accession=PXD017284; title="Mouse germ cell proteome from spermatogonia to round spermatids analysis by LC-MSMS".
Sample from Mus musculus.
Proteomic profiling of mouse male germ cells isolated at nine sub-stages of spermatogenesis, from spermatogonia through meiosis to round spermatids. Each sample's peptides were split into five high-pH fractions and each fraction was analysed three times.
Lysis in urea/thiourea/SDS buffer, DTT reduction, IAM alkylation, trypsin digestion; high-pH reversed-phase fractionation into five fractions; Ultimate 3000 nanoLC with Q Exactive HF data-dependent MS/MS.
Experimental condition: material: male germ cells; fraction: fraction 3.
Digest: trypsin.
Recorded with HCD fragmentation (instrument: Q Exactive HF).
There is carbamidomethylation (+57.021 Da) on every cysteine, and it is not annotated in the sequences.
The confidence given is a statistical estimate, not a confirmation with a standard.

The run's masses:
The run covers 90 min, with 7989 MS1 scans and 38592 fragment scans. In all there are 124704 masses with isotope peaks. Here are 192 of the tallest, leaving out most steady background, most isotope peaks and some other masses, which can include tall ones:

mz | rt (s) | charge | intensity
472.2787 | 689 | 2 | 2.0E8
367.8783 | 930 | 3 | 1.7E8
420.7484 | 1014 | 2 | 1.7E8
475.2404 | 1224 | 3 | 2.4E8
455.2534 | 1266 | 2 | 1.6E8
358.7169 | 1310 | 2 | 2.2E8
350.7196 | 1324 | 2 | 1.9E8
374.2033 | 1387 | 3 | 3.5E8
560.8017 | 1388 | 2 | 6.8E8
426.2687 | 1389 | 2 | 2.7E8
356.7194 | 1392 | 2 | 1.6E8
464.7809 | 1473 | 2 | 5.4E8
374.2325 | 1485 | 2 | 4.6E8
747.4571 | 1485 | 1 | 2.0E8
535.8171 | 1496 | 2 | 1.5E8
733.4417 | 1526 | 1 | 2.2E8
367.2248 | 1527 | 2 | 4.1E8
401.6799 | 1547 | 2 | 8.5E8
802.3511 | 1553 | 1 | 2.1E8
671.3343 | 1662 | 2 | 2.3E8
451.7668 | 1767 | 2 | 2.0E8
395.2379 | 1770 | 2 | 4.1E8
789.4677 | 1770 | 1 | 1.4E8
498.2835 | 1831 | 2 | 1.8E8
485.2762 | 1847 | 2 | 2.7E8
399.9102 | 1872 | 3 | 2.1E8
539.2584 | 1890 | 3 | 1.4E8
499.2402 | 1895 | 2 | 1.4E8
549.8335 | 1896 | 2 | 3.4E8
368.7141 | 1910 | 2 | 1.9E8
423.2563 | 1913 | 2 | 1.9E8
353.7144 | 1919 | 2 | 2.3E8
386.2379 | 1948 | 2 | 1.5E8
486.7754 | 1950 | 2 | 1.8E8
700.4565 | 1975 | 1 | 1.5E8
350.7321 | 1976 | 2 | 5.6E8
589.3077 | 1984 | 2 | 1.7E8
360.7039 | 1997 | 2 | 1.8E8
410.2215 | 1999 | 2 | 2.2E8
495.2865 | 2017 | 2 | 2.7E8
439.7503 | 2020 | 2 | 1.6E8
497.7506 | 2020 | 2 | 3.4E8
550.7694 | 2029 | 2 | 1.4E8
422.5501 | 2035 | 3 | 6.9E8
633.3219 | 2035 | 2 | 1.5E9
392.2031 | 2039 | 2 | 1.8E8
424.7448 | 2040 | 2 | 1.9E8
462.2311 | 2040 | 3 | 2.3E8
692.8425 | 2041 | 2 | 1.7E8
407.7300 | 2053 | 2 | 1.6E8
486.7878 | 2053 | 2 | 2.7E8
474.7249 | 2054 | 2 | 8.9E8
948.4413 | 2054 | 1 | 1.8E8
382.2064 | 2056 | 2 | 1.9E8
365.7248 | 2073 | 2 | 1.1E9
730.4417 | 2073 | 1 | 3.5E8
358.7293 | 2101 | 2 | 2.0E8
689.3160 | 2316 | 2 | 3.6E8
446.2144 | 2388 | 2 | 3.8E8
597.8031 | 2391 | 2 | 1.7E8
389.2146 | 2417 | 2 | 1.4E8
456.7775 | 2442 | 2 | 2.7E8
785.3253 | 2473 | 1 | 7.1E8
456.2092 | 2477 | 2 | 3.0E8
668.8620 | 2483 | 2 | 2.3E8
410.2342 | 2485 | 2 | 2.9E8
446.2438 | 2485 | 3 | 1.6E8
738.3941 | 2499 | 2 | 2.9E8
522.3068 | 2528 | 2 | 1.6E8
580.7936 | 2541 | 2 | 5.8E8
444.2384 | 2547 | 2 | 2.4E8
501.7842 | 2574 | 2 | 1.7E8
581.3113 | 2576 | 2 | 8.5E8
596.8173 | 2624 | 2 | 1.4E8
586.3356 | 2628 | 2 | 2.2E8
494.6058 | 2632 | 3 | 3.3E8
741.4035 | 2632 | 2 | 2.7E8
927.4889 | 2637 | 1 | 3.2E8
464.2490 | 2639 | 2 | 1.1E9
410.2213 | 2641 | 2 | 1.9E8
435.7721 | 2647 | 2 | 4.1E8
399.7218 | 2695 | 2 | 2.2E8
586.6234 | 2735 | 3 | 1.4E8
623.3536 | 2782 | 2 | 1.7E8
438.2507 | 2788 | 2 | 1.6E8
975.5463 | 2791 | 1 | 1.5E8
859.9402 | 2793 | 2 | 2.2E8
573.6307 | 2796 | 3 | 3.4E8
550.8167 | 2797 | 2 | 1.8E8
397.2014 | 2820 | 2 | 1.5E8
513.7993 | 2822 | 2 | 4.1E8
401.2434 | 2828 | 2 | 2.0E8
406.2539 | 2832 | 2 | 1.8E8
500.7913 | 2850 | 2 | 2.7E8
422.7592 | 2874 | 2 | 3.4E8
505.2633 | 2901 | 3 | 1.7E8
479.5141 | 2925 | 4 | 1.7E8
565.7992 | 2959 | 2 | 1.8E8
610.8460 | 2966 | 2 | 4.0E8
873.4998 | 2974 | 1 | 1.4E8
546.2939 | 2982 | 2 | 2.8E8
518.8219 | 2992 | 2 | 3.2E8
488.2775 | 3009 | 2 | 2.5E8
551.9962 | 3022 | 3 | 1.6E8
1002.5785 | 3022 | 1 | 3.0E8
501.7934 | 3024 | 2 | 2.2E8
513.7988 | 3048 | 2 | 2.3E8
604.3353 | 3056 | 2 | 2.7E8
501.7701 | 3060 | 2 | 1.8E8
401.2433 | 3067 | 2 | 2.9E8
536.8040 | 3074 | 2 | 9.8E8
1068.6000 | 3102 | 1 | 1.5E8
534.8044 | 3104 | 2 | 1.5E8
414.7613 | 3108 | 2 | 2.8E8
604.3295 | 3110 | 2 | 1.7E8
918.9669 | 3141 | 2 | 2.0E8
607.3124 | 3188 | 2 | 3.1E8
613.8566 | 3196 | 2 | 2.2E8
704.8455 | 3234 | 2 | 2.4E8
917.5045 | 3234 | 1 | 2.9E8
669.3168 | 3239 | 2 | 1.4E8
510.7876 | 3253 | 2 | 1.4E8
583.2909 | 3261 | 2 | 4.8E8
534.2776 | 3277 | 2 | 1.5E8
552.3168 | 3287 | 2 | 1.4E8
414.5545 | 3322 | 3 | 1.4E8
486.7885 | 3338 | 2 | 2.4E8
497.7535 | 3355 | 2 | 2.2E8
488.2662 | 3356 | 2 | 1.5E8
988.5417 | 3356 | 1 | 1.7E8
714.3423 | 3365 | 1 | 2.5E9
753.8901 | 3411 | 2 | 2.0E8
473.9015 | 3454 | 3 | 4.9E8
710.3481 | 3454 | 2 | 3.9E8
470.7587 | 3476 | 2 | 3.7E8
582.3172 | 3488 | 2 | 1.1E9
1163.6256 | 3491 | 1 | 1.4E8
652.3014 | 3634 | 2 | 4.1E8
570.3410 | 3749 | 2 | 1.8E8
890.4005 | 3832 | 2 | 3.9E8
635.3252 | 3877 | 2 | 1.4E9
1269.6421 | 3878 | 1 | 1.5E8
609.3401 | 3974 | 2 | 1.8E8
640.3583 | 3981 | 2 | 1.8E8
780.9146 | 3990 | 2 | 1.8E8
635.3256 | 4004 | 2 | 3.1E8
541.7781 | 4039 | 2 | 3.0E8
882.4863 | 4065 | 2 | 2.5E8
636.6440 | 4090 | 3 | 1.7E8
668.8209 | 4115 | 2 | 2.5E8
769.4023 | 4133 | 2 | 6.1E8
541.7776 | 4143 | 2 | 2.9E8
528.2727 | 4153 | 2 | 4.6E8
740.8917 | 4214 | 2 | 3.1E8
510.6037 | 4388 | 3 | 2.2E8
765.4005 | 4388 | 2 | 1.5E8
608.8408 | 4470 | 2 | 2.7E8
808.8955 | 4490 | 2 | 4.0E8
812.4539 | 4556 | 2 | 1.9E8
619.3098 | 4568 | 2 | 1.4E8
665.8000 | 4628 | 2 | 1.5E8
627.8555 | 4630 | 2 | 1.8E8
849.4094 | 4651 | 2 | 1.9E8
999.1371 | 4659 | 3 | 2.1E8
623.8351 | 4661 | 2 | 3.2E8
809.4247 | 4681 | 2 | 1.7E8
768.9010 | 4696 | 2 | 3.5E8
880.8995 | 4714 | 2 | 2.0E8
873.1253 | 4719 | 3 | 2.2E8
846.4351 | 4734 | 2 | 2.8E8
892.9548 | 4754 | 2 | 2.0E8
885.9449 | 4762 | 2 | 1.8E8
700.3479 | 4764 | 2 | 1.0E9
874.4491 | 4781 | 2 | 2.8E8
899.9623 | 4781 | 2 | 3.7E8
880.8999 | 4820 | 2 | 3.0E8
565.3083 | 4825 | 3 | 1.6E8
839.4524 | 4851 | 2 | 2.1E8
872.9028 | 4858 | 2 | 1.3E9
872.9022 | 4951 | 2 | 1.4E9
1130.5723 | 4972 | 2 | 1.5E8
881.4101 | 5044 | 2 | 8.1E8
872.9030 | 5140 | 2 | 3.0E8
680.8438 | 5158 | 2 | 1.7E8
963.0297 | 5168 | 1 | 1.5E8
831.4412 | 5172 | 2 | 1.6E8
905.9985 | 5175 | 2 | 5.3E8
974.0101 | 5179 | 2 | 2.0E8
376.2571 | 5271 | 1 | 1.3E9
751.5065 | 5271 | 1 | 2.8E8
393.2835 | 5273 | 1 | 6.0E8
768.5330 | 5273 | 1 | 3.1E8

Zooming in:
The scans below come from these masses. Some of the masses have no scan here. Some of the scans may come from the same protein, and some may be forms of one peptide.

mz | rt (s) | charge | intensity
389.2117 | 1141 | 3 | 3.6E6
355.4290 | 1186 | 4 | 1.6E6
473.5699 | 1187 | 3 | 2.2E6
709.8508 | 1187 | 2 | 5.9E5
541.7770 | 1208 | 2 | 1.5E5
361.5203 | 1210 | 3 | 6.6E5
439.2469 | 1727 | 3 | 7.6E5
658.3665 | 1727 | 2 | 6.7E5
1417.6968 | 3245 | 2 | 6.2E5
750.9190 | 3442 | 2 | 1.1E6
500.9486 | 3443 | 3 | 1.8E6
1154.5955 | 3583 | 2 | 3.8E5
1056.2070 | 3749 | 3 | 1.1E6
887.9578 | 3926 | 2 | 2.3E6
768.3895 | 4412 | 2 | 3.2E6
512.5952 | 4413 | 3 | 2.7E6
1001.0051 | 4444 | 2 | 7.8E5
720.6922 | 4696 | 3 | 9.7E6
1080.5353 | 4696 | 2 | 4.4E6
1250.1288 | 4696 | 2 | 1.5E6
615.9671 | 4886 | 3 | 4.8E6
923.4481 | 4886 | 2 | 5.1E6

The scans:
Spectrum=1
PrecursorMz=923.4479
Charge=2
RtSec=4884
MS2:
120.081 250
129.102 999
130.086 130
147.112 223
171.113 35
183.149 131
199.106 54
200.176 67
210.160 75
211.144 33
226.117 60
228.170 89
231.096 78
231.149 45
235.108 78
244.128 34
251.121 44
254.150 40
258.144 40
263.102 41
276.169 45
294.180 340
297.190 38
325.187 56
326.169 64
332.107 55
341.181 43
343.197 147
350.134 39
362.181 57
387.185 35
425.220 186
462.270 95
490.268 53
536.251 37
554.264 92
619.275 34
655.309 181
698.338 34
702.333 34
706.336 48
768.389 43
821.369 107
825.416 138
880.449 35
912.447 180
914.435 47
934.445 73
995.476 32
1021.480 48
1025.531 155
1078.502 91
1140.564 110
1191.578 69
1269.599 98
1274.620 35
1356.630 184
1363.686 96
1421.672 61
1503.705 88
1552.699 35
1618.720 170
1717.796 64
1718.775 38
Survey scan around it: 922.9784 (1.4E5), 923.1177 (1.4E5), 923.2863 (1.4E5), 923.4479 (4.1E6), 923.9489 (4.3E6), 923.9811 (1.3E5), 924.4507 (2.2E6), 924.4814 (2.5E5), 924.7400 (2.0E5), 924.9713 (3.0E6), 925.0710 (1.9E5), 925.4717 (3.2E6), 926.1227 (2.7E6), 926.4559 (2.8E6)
Explained peaks: y1 147.112 | y2 294.180 | y3 425.220 | y4 554.264 | y5 655.309 | y6 768.389 | y7 825.416 | y8 912.447 | y9 1025.531 | y10 1140.564 | y11 1269.599 | y12 1356.630 | y13 1503.705 | y14 1618.720 | y15 1717.796 | b2 228.170 | b3 343.197 | b4 490.268 | b6 706.336 | b7 821.369 | b8 934.445 | b9 1021.480 | b10 1078.502 | b11 1191.578 | b13 1421.672 | b14 1552.699 | y1-H2O 129.102 | y1-NH3 130.086 | y2-H2O 276.169 | y4-H2O 536.251 | b2-H2O 210.160 | b2-NH3 211.144 | b3-H2O 325.187 | b3-NH3 326.169 | b12-H2O 1274.620 | b13-H2O^2+ 702.333 | a2 200.176 | a4 462.270 | precursor-H2O^2+ 914.435 | internal GL 171.113 | internal TE 231.096 | internal FS 235.108 | internal LSG 258.144 | internal DF 263.102 | internal SED 332.107 | internal DFS 350.134 | imm(F) 120.081
First choice: KVDFSEDLSGLTEMFK
Certainty: very high, 99%
Other contenders: -

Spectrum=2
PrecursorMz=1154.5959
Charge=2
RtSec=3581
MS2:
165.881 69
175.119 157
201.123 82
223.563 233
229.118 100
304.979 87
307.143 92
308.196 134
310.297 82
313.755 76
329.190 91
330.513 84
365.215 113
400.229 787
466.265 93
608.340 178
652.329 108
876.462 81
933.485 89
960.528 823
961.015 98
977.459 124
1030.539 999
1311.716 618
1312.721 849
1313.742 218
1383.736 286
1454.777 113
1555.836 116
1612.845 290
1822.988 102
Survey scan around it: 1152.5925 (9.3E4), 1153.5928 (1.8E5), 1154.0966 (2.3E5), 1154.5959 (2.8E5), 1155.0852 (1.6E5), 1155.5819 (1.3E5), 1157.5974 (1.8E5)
Explained peaks: y1 175.119 | y3 329.190 | y4 400.229 | y6 652.329 | y9 933.485 | y10 1030.539 | y13 1311.716 | b12-H2O 977.459 | internal PPI 308.196 | internal PPIG 365.215 | internal PPIGT 466.265 | y13 iso1 1312.721
First choice: GDGGTPPIGTAAPALPPLAHDAPGR selected as M+2
Certainty: high, 90%
Other contenders: -

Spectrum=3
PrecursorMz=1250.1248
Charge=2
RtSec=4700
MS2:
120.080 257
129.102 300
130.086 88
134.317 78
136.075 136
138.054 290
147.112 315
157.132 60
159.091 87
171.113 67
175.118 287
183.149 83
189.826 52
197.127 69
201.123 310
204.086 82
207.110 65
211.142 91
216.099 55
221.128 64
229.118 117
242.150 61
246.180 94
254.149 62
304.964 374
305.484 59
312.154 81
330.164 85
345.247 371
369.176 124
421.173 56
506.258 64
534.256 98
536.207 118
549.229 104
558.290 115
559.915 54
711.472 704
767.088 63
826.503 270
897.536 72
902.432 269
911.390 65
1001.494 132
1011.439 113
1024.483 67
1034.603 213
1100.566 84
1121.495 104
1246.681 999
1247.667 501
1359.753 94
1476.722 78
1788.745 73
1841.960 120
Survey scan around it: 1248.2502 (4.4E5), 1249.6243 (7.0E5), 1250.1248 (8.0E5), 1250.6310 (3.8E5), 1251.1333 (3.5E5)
Explained peaks: y1 147.112 | y2 246.180 | y3 345.247 | y7 711.472 | y8 826.503 | y9 897.536 | y10 1034.603 | y12 1246.681 | y13 1359.753 | b2 229.118 | b3 330.164 | b5 534.256 | b9 1011.439 | y1-H2O 129.102 | y1-NH3 130.086 | b3-H2O 312.154 | b4-H2O 369.176 | b10-H2O 1121.495 | a2 201.123 | a5 506.258 | internal IP-CO 183.149 | internal IP 211.142 | internal QI 242.150 | internal PDHAN[Deamidated] 536.207 | imm(F) 120.080
First choice: DITGFQDSFQIPDHAN[Deamidated]GPLVVVK selected as M+1
Certainty: high, 90%
Other contenders: -

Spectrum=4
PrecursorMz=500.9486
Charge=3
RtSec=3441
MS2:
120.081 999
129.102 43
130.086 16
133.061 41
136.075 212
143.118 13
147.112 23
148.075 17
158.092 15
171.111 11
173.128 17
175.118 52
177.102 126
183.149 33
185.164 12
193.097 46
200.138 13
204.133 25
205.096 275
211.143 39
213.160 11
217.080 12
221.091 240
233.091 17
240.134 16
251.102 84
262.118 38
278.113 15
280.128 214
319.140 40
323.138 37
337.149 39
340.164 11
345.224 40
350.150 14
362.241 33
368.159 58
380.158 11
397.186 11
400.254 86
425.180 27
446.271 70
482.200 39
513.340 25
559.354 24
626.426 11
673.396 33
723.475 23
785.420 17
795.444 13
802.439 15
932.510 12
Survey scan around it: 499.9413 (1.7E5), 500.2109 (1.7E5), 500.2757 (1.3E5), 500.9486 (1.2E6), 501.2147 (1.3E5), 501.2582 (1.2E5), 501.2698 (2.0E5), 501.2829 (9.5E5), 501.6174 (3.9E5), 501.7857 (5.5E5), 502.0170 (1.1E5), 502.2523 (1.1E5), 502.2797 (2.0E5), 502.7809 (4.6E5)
Explained peaks: y1 175.118 | y3 345.224 | y4 446.271 | y5 559.354 | y6 673.396 | y7 802.439 | y1-NH3 158.092 | y7-NH3 785.420 | b2-NH3 240.134 | b2-H2O^2+ 120.081
First choice: QKLESIENLTGLR
Certainty: very high, 99%
Other contenders: -

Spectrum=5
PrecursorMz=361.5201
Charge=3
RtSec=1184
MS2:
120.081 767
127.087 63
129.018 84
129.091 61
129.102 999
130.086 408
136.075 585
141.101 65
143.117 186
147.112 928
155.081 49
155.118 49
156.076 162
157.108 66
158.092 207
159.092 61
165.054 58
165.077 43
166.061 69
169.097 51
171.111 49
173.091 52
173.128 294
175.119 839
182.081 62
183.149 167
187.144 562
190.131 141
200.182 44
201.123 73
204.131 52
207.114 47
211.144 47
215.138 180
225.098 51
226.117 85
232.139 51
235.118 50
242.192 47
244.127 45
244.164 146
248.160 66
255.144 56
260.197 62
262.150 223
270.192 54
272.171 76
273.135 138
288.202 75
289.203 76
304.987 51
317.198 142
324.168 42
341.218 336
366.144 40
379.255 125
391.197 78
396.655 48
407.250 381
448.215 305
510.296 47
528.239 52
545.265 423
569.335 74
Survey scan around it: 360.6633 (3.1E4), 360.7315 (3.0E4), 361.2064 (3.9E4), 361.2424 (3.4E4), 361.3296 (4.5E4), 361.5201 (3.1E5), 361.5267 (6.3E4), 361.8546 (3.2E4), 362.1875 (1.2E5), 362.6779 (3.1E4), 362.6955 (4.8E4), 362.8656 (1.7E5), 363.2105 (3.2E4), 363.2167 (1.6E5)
Explained peaks: y1 175.119 | y2 262.150 | y3 391.197 | y4 448.215 | y5 545.265 | y5^2+ 273.135 | b2 270.192 | b3 407.250 | b3^2+ 204.131 | y1-H2O 157.108 | y1-NH3 158.092 | y5-NH3 528.239 | b2-NH3^2+ 127.087 | a3 379.255
First choice: RIHMPGESR
Certainty: very high, 99%
Other contenders: -

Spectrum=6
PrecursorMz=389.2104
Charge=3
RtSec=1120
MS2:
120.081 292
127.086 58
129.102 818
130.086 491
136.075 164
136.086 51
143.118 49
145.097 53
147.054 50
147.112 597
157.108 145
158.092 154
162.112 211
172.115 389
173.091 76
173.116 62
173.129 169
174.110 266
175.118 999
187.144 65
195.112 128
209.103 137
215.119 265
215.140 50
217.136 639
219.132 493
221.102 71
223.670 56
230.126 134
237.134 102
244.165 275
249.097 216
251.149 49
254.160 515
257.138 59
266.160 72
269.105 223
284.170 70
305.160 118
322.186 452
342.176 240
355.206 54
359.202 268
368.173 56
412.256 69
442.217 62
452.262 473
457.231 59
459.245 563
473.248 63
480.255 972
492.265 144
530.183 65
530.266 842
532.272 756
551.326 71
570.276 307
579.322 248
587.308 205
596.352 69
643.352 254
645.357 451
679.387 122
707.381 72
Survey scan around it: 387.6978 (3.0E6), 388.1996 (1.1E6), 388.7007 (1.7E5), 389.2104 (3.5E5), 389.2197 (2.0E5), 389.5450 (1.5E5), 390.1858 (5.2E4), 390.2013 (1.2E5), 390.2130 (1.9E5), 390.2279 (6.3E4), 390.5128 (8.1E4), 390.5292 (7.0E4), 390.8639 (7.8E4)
Explained peaks: y1 175.118 | y2 322.186 | y3 459.245 | y3^2+ 230.126 | y4 587.308 | b2 254.160 | b4 480.255 | b5 579.322 | b6 707.381 | y1-H2O 157.108 | y1-NH3 158.092 | y2-NH3 305.160 | y3-NH3 442.217 | y4-NH3 570.276 | b2-NH3 237.134 | a4 452.262 | a5 551.326 | a6 679.387 | imm(F) 120.081
First choice: RPPEVQHFR
Certainty: very high, 99%
Other contenders: -

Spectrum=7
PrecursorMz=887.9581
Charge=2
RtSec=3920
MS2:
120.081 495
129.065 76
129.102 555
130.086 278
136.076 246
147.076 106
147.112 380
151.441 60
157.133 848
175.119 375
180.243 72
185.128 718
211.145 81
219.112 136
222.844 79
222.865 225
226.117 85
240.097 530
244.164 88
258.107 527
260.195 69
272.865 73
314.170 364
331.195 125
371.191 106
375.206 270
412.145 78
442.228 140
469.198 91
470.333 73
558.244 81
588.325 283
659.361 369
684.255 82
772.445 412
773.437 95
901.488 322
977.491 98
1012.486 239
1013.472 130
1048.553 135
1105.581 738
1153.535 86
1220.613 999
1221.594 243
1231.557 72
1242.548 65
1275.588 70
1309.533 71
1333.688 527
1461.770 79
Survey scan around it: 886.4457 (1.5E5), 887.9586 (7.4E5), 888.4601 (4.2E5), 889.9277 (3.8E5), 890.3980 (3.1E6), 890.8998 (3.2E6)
Explained peaks: y1 147.112 | y3 375.206 | y5 588.325 | y6 659.361 | y7 772.445 | y8 901.488 | y9 1048.553 | y10 1105.581 | y11 1220.613 | y12 1333.688 | b2 185.128 | b3 314.170 | b4 442.228 | y1-H2O 129.102 | y1-NH3 130.086 | a2 157.133 | internal AG 129.065 | internal EQ-H2O 240.097 | internal EQ 258.107 | internal LEQ 371.191 | imm(F) 120.081
First choice: ALEQLN[Deamidated]GFELAGRPMK
Certainty: very high, 99%
Other contenders: -

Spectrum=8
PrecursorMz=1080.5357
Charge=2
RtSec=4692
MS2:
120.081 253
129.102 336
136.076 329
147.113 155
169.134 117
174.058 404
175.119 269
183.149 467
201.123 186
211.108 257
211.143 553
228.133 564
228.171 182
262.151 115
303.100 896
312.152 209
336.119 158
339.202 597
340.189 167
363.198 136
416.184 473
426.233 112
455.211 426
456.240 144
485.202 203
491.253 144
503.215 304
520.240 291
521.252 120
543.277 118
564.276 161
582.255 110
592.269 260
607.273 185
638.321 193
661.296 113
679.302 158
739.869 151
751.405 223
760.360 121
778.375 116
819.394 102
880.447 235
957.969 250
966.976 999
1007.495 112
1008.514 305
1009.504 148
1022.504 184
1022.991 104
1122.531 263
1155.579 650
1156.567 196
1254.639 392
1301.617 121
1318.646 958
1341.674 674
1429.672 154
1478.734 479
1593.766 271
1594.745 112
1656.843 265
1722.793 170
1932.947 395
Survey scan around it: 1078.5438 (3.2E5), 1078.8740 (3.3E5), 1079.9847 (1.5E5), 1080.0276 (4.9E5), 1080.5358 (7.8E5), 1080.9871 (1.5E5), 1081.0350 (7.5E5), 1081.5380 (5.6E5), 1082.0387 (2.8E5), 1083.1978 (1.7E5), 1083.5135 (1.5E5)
Explained peaks: y1 175.119 | y2 262.151 | y3 363.198 | y4 491.253 | y5 638.321 | y6 751.405 | y7 880.447 | y8 1008.514 | y9 1155.579 | y10 1254.639 | y11 1341.674 | y12 1478.734 | y12^2+ 739.869 | y13 1593.766 | y14 1722.793 | y16 1932.947 | y16^2+ 966.976 | b2 228.133 | b7 819.394 | y16-H2O^2+ 957.969 | y17-NH3^2+ 1022.504 | b2-NH3 211.108 | internal PL-CO 183.149 | internal PL 211.143 | internal QPL 339.202 | internal PLED 455.211 | internal PLEDH 592.269 | internal PLEDHS 679.302 | imm(F) 120.081
First choice: VQPLEDHSVFQELFQTSR
Certainty: very high, 99%
Other contenders: -

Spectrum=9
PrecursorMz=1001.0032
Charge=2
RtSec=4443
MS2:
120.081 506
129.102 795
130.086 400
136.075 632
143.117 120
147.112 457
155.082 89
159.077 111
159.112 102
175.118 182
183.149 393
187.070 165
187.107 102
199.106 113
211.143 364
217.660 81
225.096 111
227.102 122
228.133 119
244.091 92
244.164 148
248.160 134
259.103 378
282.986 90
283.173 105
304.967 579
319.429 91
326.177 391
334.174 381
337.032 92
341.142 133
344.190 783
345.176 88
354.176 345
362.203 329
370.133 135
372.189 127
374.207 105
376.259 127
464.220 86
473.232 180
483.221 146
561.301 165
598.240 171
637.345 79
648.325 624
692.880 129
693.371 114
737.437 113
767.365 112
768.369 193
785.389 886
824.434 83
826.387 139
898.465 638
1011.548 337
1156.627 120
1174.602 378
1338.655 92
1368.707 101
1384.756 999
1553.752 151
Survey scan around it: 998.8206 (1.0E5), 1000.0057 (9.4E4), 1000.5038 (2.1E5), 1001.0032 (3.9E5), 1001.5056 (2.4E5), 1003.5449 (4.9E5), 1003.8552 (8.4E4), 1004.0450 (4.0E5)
Explained peaks: y1 147.112 | y2 248.160 | y3 362.203 | y5 561.301 | y6 648.325 | y7 785.389 | y8 898.465 | y9 1011.548 | y10 1174.602 | y12 1384.756 | y12^2+ 692.880 | b4 259.103 | b5 372.189 | b9 826.387 | y1-H2O 129.102 | y1-NH3 130.086 | y3-H2O 344.190 | y3-NH3 345.176 | y4-NH3 473.232 | y7-H2O 767.365 | y7-NH3 768.369 | y10-H2O 1156.627 | b5-H2O 354.176 | b6-H2O 483.221 | b7-H2O 598.240 | internal SA 159.077 | internal PL-CO 183.149 | internal PL 211.143 | internal HS 225.096 | internal GGL 228.133 | internal PLY 374.207 | internal PLYLLH 737.437 | imm(Y) 136.075
First choice: GSGGLEDPLYLLHSAQNTK selected as M+1
Certainty: very high, 99%
Other contenders: -

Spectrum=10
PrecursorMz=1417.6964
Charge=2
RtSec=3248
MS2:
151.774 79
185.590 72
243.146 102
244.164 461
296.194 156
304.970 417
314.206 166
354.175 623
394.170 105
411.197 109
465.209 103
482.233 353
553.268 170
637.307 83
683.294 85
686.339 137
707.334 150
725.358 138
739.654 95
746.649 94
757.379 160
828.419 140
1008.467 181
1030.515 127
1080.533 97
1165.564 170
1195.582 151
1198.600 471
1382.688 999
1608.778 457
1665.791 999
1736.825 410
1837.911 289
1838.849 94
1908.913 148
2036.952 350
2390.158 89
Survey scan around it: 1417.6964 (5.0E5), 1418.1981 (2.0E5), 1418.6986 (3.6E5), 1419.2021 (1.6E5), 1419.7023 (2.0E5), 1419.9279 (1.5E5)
Explained peaks: y2 244.164 | y6 686.339 | y7 757.379 | y8 828.419 | y10 1030.515 | y12 1198.600 | y14 1382.688 | y16 1608.778 | y17 1665.791 | y18 1736.825 | y19 1837.911 | y20 1908.913 | y22 2036.952 | y26 2390.158 | y26^2+ 1195.582 | b3 314.206 | b3-H2O 296.194 | b12-H2O 1080.533 | internal PGAQ 354.175 | internal PGAQG 411.197 | internal PGAQGA 482.233
First choice: LLSMPGAQGAATAGPEPSPATTAAQEGQPK
Certainty: very high, 99%
Other contenders: -

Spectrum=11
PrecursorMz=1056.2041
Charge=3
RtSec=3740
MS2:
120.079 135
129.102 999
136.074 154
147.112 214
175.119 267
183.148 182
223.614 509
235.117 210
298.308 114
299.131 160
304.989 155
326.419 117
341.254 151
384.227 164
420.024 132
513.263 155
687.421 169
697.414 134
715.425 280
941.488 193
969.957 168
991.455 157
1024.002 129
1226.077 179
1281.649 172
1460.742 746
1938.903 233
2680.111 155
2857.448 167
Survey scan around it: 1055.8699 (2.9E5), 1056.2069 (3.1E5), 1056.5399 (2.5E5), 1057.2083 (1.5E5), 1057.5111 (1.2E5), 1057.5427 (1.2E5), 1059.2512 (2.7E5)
Explained peaks: y1 175.119 | y12 1460.742 | y16 1938.903 | y16^2+ 969.957 | y21^2+ 1226.077 | b3 341.254 | b7 715.425 | b7-H2O 697.414 | internal PSN 299.131 | internal PSNIT 513.263 | imm(F) 120.079
First choice: KLVSSTVPSNITPHEDPSQQFLQQSLER selected as M+1
Certainty: low, 60%
Other contenders: -

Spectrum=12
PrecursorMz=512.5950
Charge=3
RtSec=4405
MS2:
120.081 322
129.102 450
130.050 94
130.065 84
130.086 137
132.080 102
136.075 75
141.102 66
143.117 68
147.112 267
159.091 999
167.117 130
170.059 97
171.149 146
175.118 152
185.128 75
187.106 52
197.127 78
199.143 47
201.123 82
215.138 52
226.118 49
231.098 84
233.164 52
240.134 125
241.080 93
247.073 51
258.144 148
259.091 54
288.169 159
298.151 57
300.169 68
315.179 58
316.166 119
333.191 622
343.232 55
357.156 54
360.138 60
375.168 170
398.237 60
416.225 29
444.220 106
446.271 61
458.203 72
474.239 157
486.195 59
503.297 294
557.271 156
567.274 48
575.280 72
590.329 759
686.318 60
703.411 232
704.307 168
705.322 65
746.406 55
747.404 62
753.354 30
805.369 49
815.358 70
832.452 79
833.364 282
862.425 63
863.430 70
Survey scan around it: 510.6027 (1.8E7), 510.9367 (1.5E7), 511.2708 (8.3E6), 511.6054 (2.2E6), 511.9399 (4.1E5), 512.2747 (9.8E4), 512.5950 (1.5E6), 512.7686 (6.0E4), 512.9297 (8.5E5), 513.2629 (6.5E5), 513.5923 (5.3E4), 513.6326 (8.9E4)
Explained peaks: y1 147.112 | y2 333.191 | y3 446.271 | y4 503.297 | y5 590.329 | y6 703.411 | y7 832.452 | b3 375.168 | b4 474.239 | b5 575.280 | b7 833.364 | y1-H2O 129.102 | y1-NH3 130.086 | y2-H2O 315.179 | y2-NH3 316.166 | b3-H2O 357.156 | b5-H2O 557.271 | b6-H2O 686.318 | b7-H2O 815.358 | a7 805.369 | internal VT 201.123 | internal TE 231.098 | internal ISG-H2O 240.134 | internal EE-H2O 241.080 | internal MD 247.073 | internal ISG 258.144 | internal EE 259.091 | internal LW 300.169 | internal TEE 360.138 | internal SGLW 444.220 | imm(W) 159.091
First choice: KMDVTEEISGLWK
Certainty: very high, 99%
Other contenders: -

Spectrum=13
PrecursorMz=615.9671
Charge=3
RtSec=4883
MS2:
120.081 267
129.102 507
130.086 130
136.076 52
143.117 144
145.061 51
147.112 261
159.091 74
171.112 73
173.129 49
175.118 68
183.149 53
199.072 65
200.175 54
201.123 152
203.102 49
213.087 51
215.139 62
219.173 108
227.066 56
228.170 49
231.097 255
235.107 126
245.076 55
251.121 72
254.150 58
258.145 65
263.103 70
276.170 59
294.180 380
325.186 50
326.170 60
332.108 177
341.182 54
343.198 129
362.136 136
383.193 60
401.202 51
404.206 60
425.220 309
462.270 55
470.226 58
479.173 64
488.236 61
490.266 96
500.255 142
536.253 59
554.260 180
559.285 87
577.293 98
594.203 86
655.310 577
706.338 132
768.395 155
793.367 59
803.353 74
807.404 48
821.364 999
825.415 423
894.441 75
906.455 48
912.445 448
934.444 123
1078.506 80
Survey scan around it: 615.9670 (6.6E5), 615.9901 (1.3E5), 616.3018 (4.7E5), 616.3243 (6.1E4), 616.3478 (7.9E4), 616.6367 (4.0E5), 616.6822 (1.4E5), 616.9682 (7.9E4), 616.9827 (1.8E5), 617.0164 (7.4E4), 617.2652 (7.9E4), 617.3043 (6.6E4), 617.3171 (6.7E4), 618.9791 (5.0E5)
Same neutral mass as scan 1, at another charge and at about the same time. Recurring here: scan 1's y1, y2, y3, y4, y5, y6, y7 and y8.
Explained peaks: y1 147.112 | y2 294.180 | y3 425.220 | y4 554.260 | y5 655.310 | y6 768.395 | y7 825.415 | y8 912.445 | b2 228.170 | b3 343.198 | b4 490.266 | b5 577.293 | b6 706.338 | b7 821.364 | b8 934.444 | b10 1078.506 | y1-H2O 129.102 | y1-NH3 130.086 | y2-H2O 276.170 | y4-H2O 536.253 | y7-H2O 807.404 | y7-H2O^2+ 404.206 | y8-H2O 894.441 | b3-H2O 325.186 | b3-NH3 326.170 | b5-H2O 559.285 | b7-H2O 803.353 | a2 200.175 | a4 462.270 | a7 793.367 | a8 906.455 | internal GL-CO 143.117 | internal SG 145.061 | internal GL 171.112 | internal LS-CO 173.129 | internal LS 201.123 | internal TE-CO 203.102 | internal TE-H2O 213.087 | internal LT 215.139 | internal ED-H2O 227.066 | internal TE 231.097 | internal FS 235.107 | internal ED 245.076 | internal LSG 258.145 | internal DF 263.103 | internal SED 332.108 | internal TEM 362.136 | internal GLTE 401.202 | internal DFSE 479.173 | imm(F) 120.081
First choice: KVDFSEDLSGLTEMFK
Certainty: very high, 99%
Other contenders: -

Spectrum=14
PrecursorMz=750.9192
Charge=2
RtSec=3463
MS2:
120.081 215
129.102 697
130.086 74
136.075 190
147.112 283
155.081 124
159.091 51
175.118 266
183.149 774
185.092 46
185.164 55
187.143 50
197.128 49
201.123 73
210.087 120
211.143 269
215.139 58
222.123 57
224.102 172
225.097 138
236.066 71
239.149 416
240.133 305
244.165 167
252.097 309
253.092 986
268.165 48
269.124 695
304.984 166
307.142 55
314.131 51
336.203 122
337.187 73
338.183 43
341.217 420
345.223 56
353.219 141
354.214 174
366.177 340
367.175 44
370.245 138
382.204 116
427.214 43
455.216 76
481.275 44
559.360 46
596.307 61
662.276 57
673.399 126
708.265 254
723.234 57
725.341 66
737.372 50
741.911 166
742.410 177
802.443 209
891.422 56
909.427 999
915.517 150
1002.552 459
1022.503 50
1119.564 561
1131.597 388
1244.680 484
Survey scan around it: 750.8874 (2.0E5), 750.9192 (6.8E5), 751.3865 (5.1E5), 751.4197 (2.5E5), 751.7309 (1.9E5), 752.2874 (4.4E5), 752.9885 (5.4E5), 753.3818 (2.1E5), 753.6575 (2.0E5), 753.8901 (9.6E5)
The same neutral mass as scan 4, in a different charge state and at about the same time. Recurring here: scan 4's y1, y3, y5, y6 and y7.
Explained peaks: y1 175.118 | y3 345.223 | y5 559.360 | y6 673.399 | y7 802.443 | y8 915.517 | y9 1002.552 | y10 1131.597 | y11 1244.680 | b3 370.245 | b2-H2O 239.149 | b2-NH3 240.133 | b3-NH3 353.219 | b4-H2O 481.275 | precursor-H2O^2+ 741.911 | precursor-NH3^2+ 742.410
First choice: QKLESIENLTGLR
Certainty: very high, 99%
Other contenders: -
Another precursor seems to contribute: NGPLPIPSEGSGFTK (2+, m/z 750.88): y1 147.112 | b3 269.124 | b4 382.204 | y7 725.341 | y9 909.427 | y11 1119.564

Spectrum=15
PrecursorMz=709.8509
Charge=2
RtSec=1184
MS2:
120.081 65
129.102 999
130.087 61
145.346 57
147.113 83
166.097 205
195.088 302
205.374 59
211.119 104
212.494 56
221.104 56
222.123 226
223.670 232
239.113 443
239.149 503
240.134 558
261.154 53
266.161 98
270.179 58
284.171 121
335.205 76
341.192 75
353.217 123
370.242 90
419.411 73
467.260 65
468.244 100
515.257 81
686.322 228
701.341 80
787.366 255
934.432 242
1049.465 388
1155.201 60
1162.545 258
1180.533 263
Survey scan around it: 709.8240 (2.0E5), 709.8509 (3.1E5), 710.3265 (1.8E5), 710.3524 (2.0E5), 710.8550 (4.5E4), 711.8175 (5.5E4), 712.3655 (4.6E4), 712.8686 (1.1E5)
Explained peaks: y1 147.113 | y2 284.171 | y3 341.192 | y5 515.257 | y7 686.322 | y8 787.366 | y9 934.432 | y10 1049.465 | y11 1162.545 | b3 370.242 | y1-H2O 129.102 | y1-NH3 130.087 | y2-H2O 266.161 | b2-H2O 239.149 | b2-NH3 240.134 | b3-NH3 353.217 | b4-H2O 467.260 | b4-NH3 468.244 | precursor-NH3^2+ 701.341 | internal GH 195.088 | imm(F) 120.081
First choice: QKLDFTGNSSGHK
Certainty: very high, 99%
Other contenders: -

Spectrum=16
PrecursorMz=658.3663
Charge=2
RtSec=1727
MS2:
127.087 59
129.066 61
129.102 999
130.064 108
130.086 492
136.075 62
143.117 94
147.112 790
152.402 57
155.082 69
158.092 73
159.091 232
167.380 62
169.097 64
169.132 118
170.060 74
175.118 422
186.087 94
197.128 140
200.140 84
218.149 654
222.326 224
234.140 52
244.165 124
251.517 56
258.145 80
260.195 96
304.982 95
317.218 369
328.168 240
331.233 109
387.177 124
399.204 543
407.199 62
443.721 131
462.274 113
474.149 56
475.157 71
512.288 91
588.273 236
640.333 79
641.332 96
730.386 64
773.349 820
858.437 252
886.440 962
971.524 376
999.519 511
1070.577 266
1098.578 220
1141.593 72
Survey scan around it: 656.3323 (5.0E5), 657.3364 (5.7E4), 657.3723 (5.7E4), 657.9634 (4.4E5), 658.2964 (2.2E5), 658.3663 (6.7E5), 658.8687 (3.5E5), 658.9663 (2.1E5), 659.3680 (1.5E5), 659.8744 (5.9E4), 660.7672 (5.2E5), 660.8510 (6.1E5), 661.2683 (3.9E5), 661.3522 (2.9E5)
Explained peaks: y1 147.112 | y2 218.149 | y3 317.218 | b6 588.273 | b8 773.349 | b8^2+ 387.177 | b9 886.440 | b9^2+ 443.721 | b10 999.519 | b11 1098.578 | y1-H2O 129.102 | y1-NH3 130.086 | y2-H2O 200.140 | a9 858.437 | a10 971.524 | internal GA 129.066 | internal AN-CO 158.092 | internal AN 186.087
First choice: RSGASEANLIVAK
Certainty: very high, 99%
Other contenders: -

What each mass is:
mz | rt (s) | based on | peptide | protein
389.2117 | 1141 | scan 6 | RPPEVQHFR | Ehmt2
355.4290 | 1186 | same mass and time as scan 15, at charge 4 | QKLDFTGNSSGHK | Mki67
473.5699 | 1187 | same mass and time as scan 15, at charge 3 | QKLDFTGNSSGHK | Mki67
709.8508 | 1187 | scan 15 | QKLDFTGNSSGHK | Mki67
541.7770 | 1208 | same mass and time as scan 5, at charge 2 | RIHMPGESR | Mki67
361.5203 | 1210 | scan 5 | RIHMPGESR | Mki67
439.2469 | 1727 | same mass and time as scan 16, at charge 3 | RSGASEANLIVAK | Mki67
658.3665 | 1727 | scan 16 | RSGASEANLIVAK | Mki67
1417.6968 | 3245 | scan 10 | LLSMPGAQGAATAGPEPSPATTAAQEGQPK | Ehmt2
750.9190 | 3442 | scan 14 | QKLESIENLTGLR | Mki67
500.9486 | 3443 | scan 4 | QKLESIENLTGLR | Mki67
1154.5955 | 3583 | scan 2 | GDGGTPPIGTAAPALPPLAHDAPGR selected as M+2 | Ehmt2
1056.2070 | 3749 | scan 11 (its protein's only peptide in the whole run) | KLVSSTVPSNITPHEDPSQQFLQQSLER selected as M+1 (uncertain) | Ints4, if the peptide is right (rests on one peptide)
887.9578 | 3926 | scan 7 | ALEQLN[Deamidated]GFELAGRPMK | Rbm39
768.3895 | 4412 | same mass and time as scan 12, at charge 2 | KMDVTEEISGLWK | Mki67
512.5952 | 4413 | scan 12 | KMDVTEEISGLWK | Mki67
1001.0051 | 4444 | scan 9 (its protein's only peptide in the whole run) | GSGGLEDPLYLLHSAQNTK selected as M+1 | Magea6 (rests on one peptide)
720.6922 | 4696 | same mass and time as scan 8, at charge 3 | VQPLEDHSVFQELFQTSR | Mki67
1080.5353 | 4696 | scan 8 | VQPLEDHSVFQELFQTSR | Mki67
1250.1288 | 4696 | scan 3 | DITGFQDSFQIPDHAN[Deamidated]GPLVVVK selected as M+1 | Mki67
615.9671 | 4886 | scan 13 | KVDFSEDLSGLTEMFK | Mki67
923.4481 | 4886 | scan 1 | KVDFSEDLSGLTEMFK | Mki67

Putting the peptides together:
- Scans 1, 3, 4, 5, 8, 12, 13, 14, 15 and 16: 8 peptides of Proliferation marker protein Ki-67 (Mki67, E9PVX6). These scans cover residues 587-599, 685-700, 1035-1043, 1419-1431, 1439-1461, 1609-1621, 1669-1686 and 2008-2020 of its 3177 residues.
- Scans 2, 6 and 10: 3 peptides of Histone-lysine N-methyltransferase EHMT2 (Ehmt2, Q9Z148). These scans cover residues 204-233, 255-263 and 604-628 of its 1263 residues.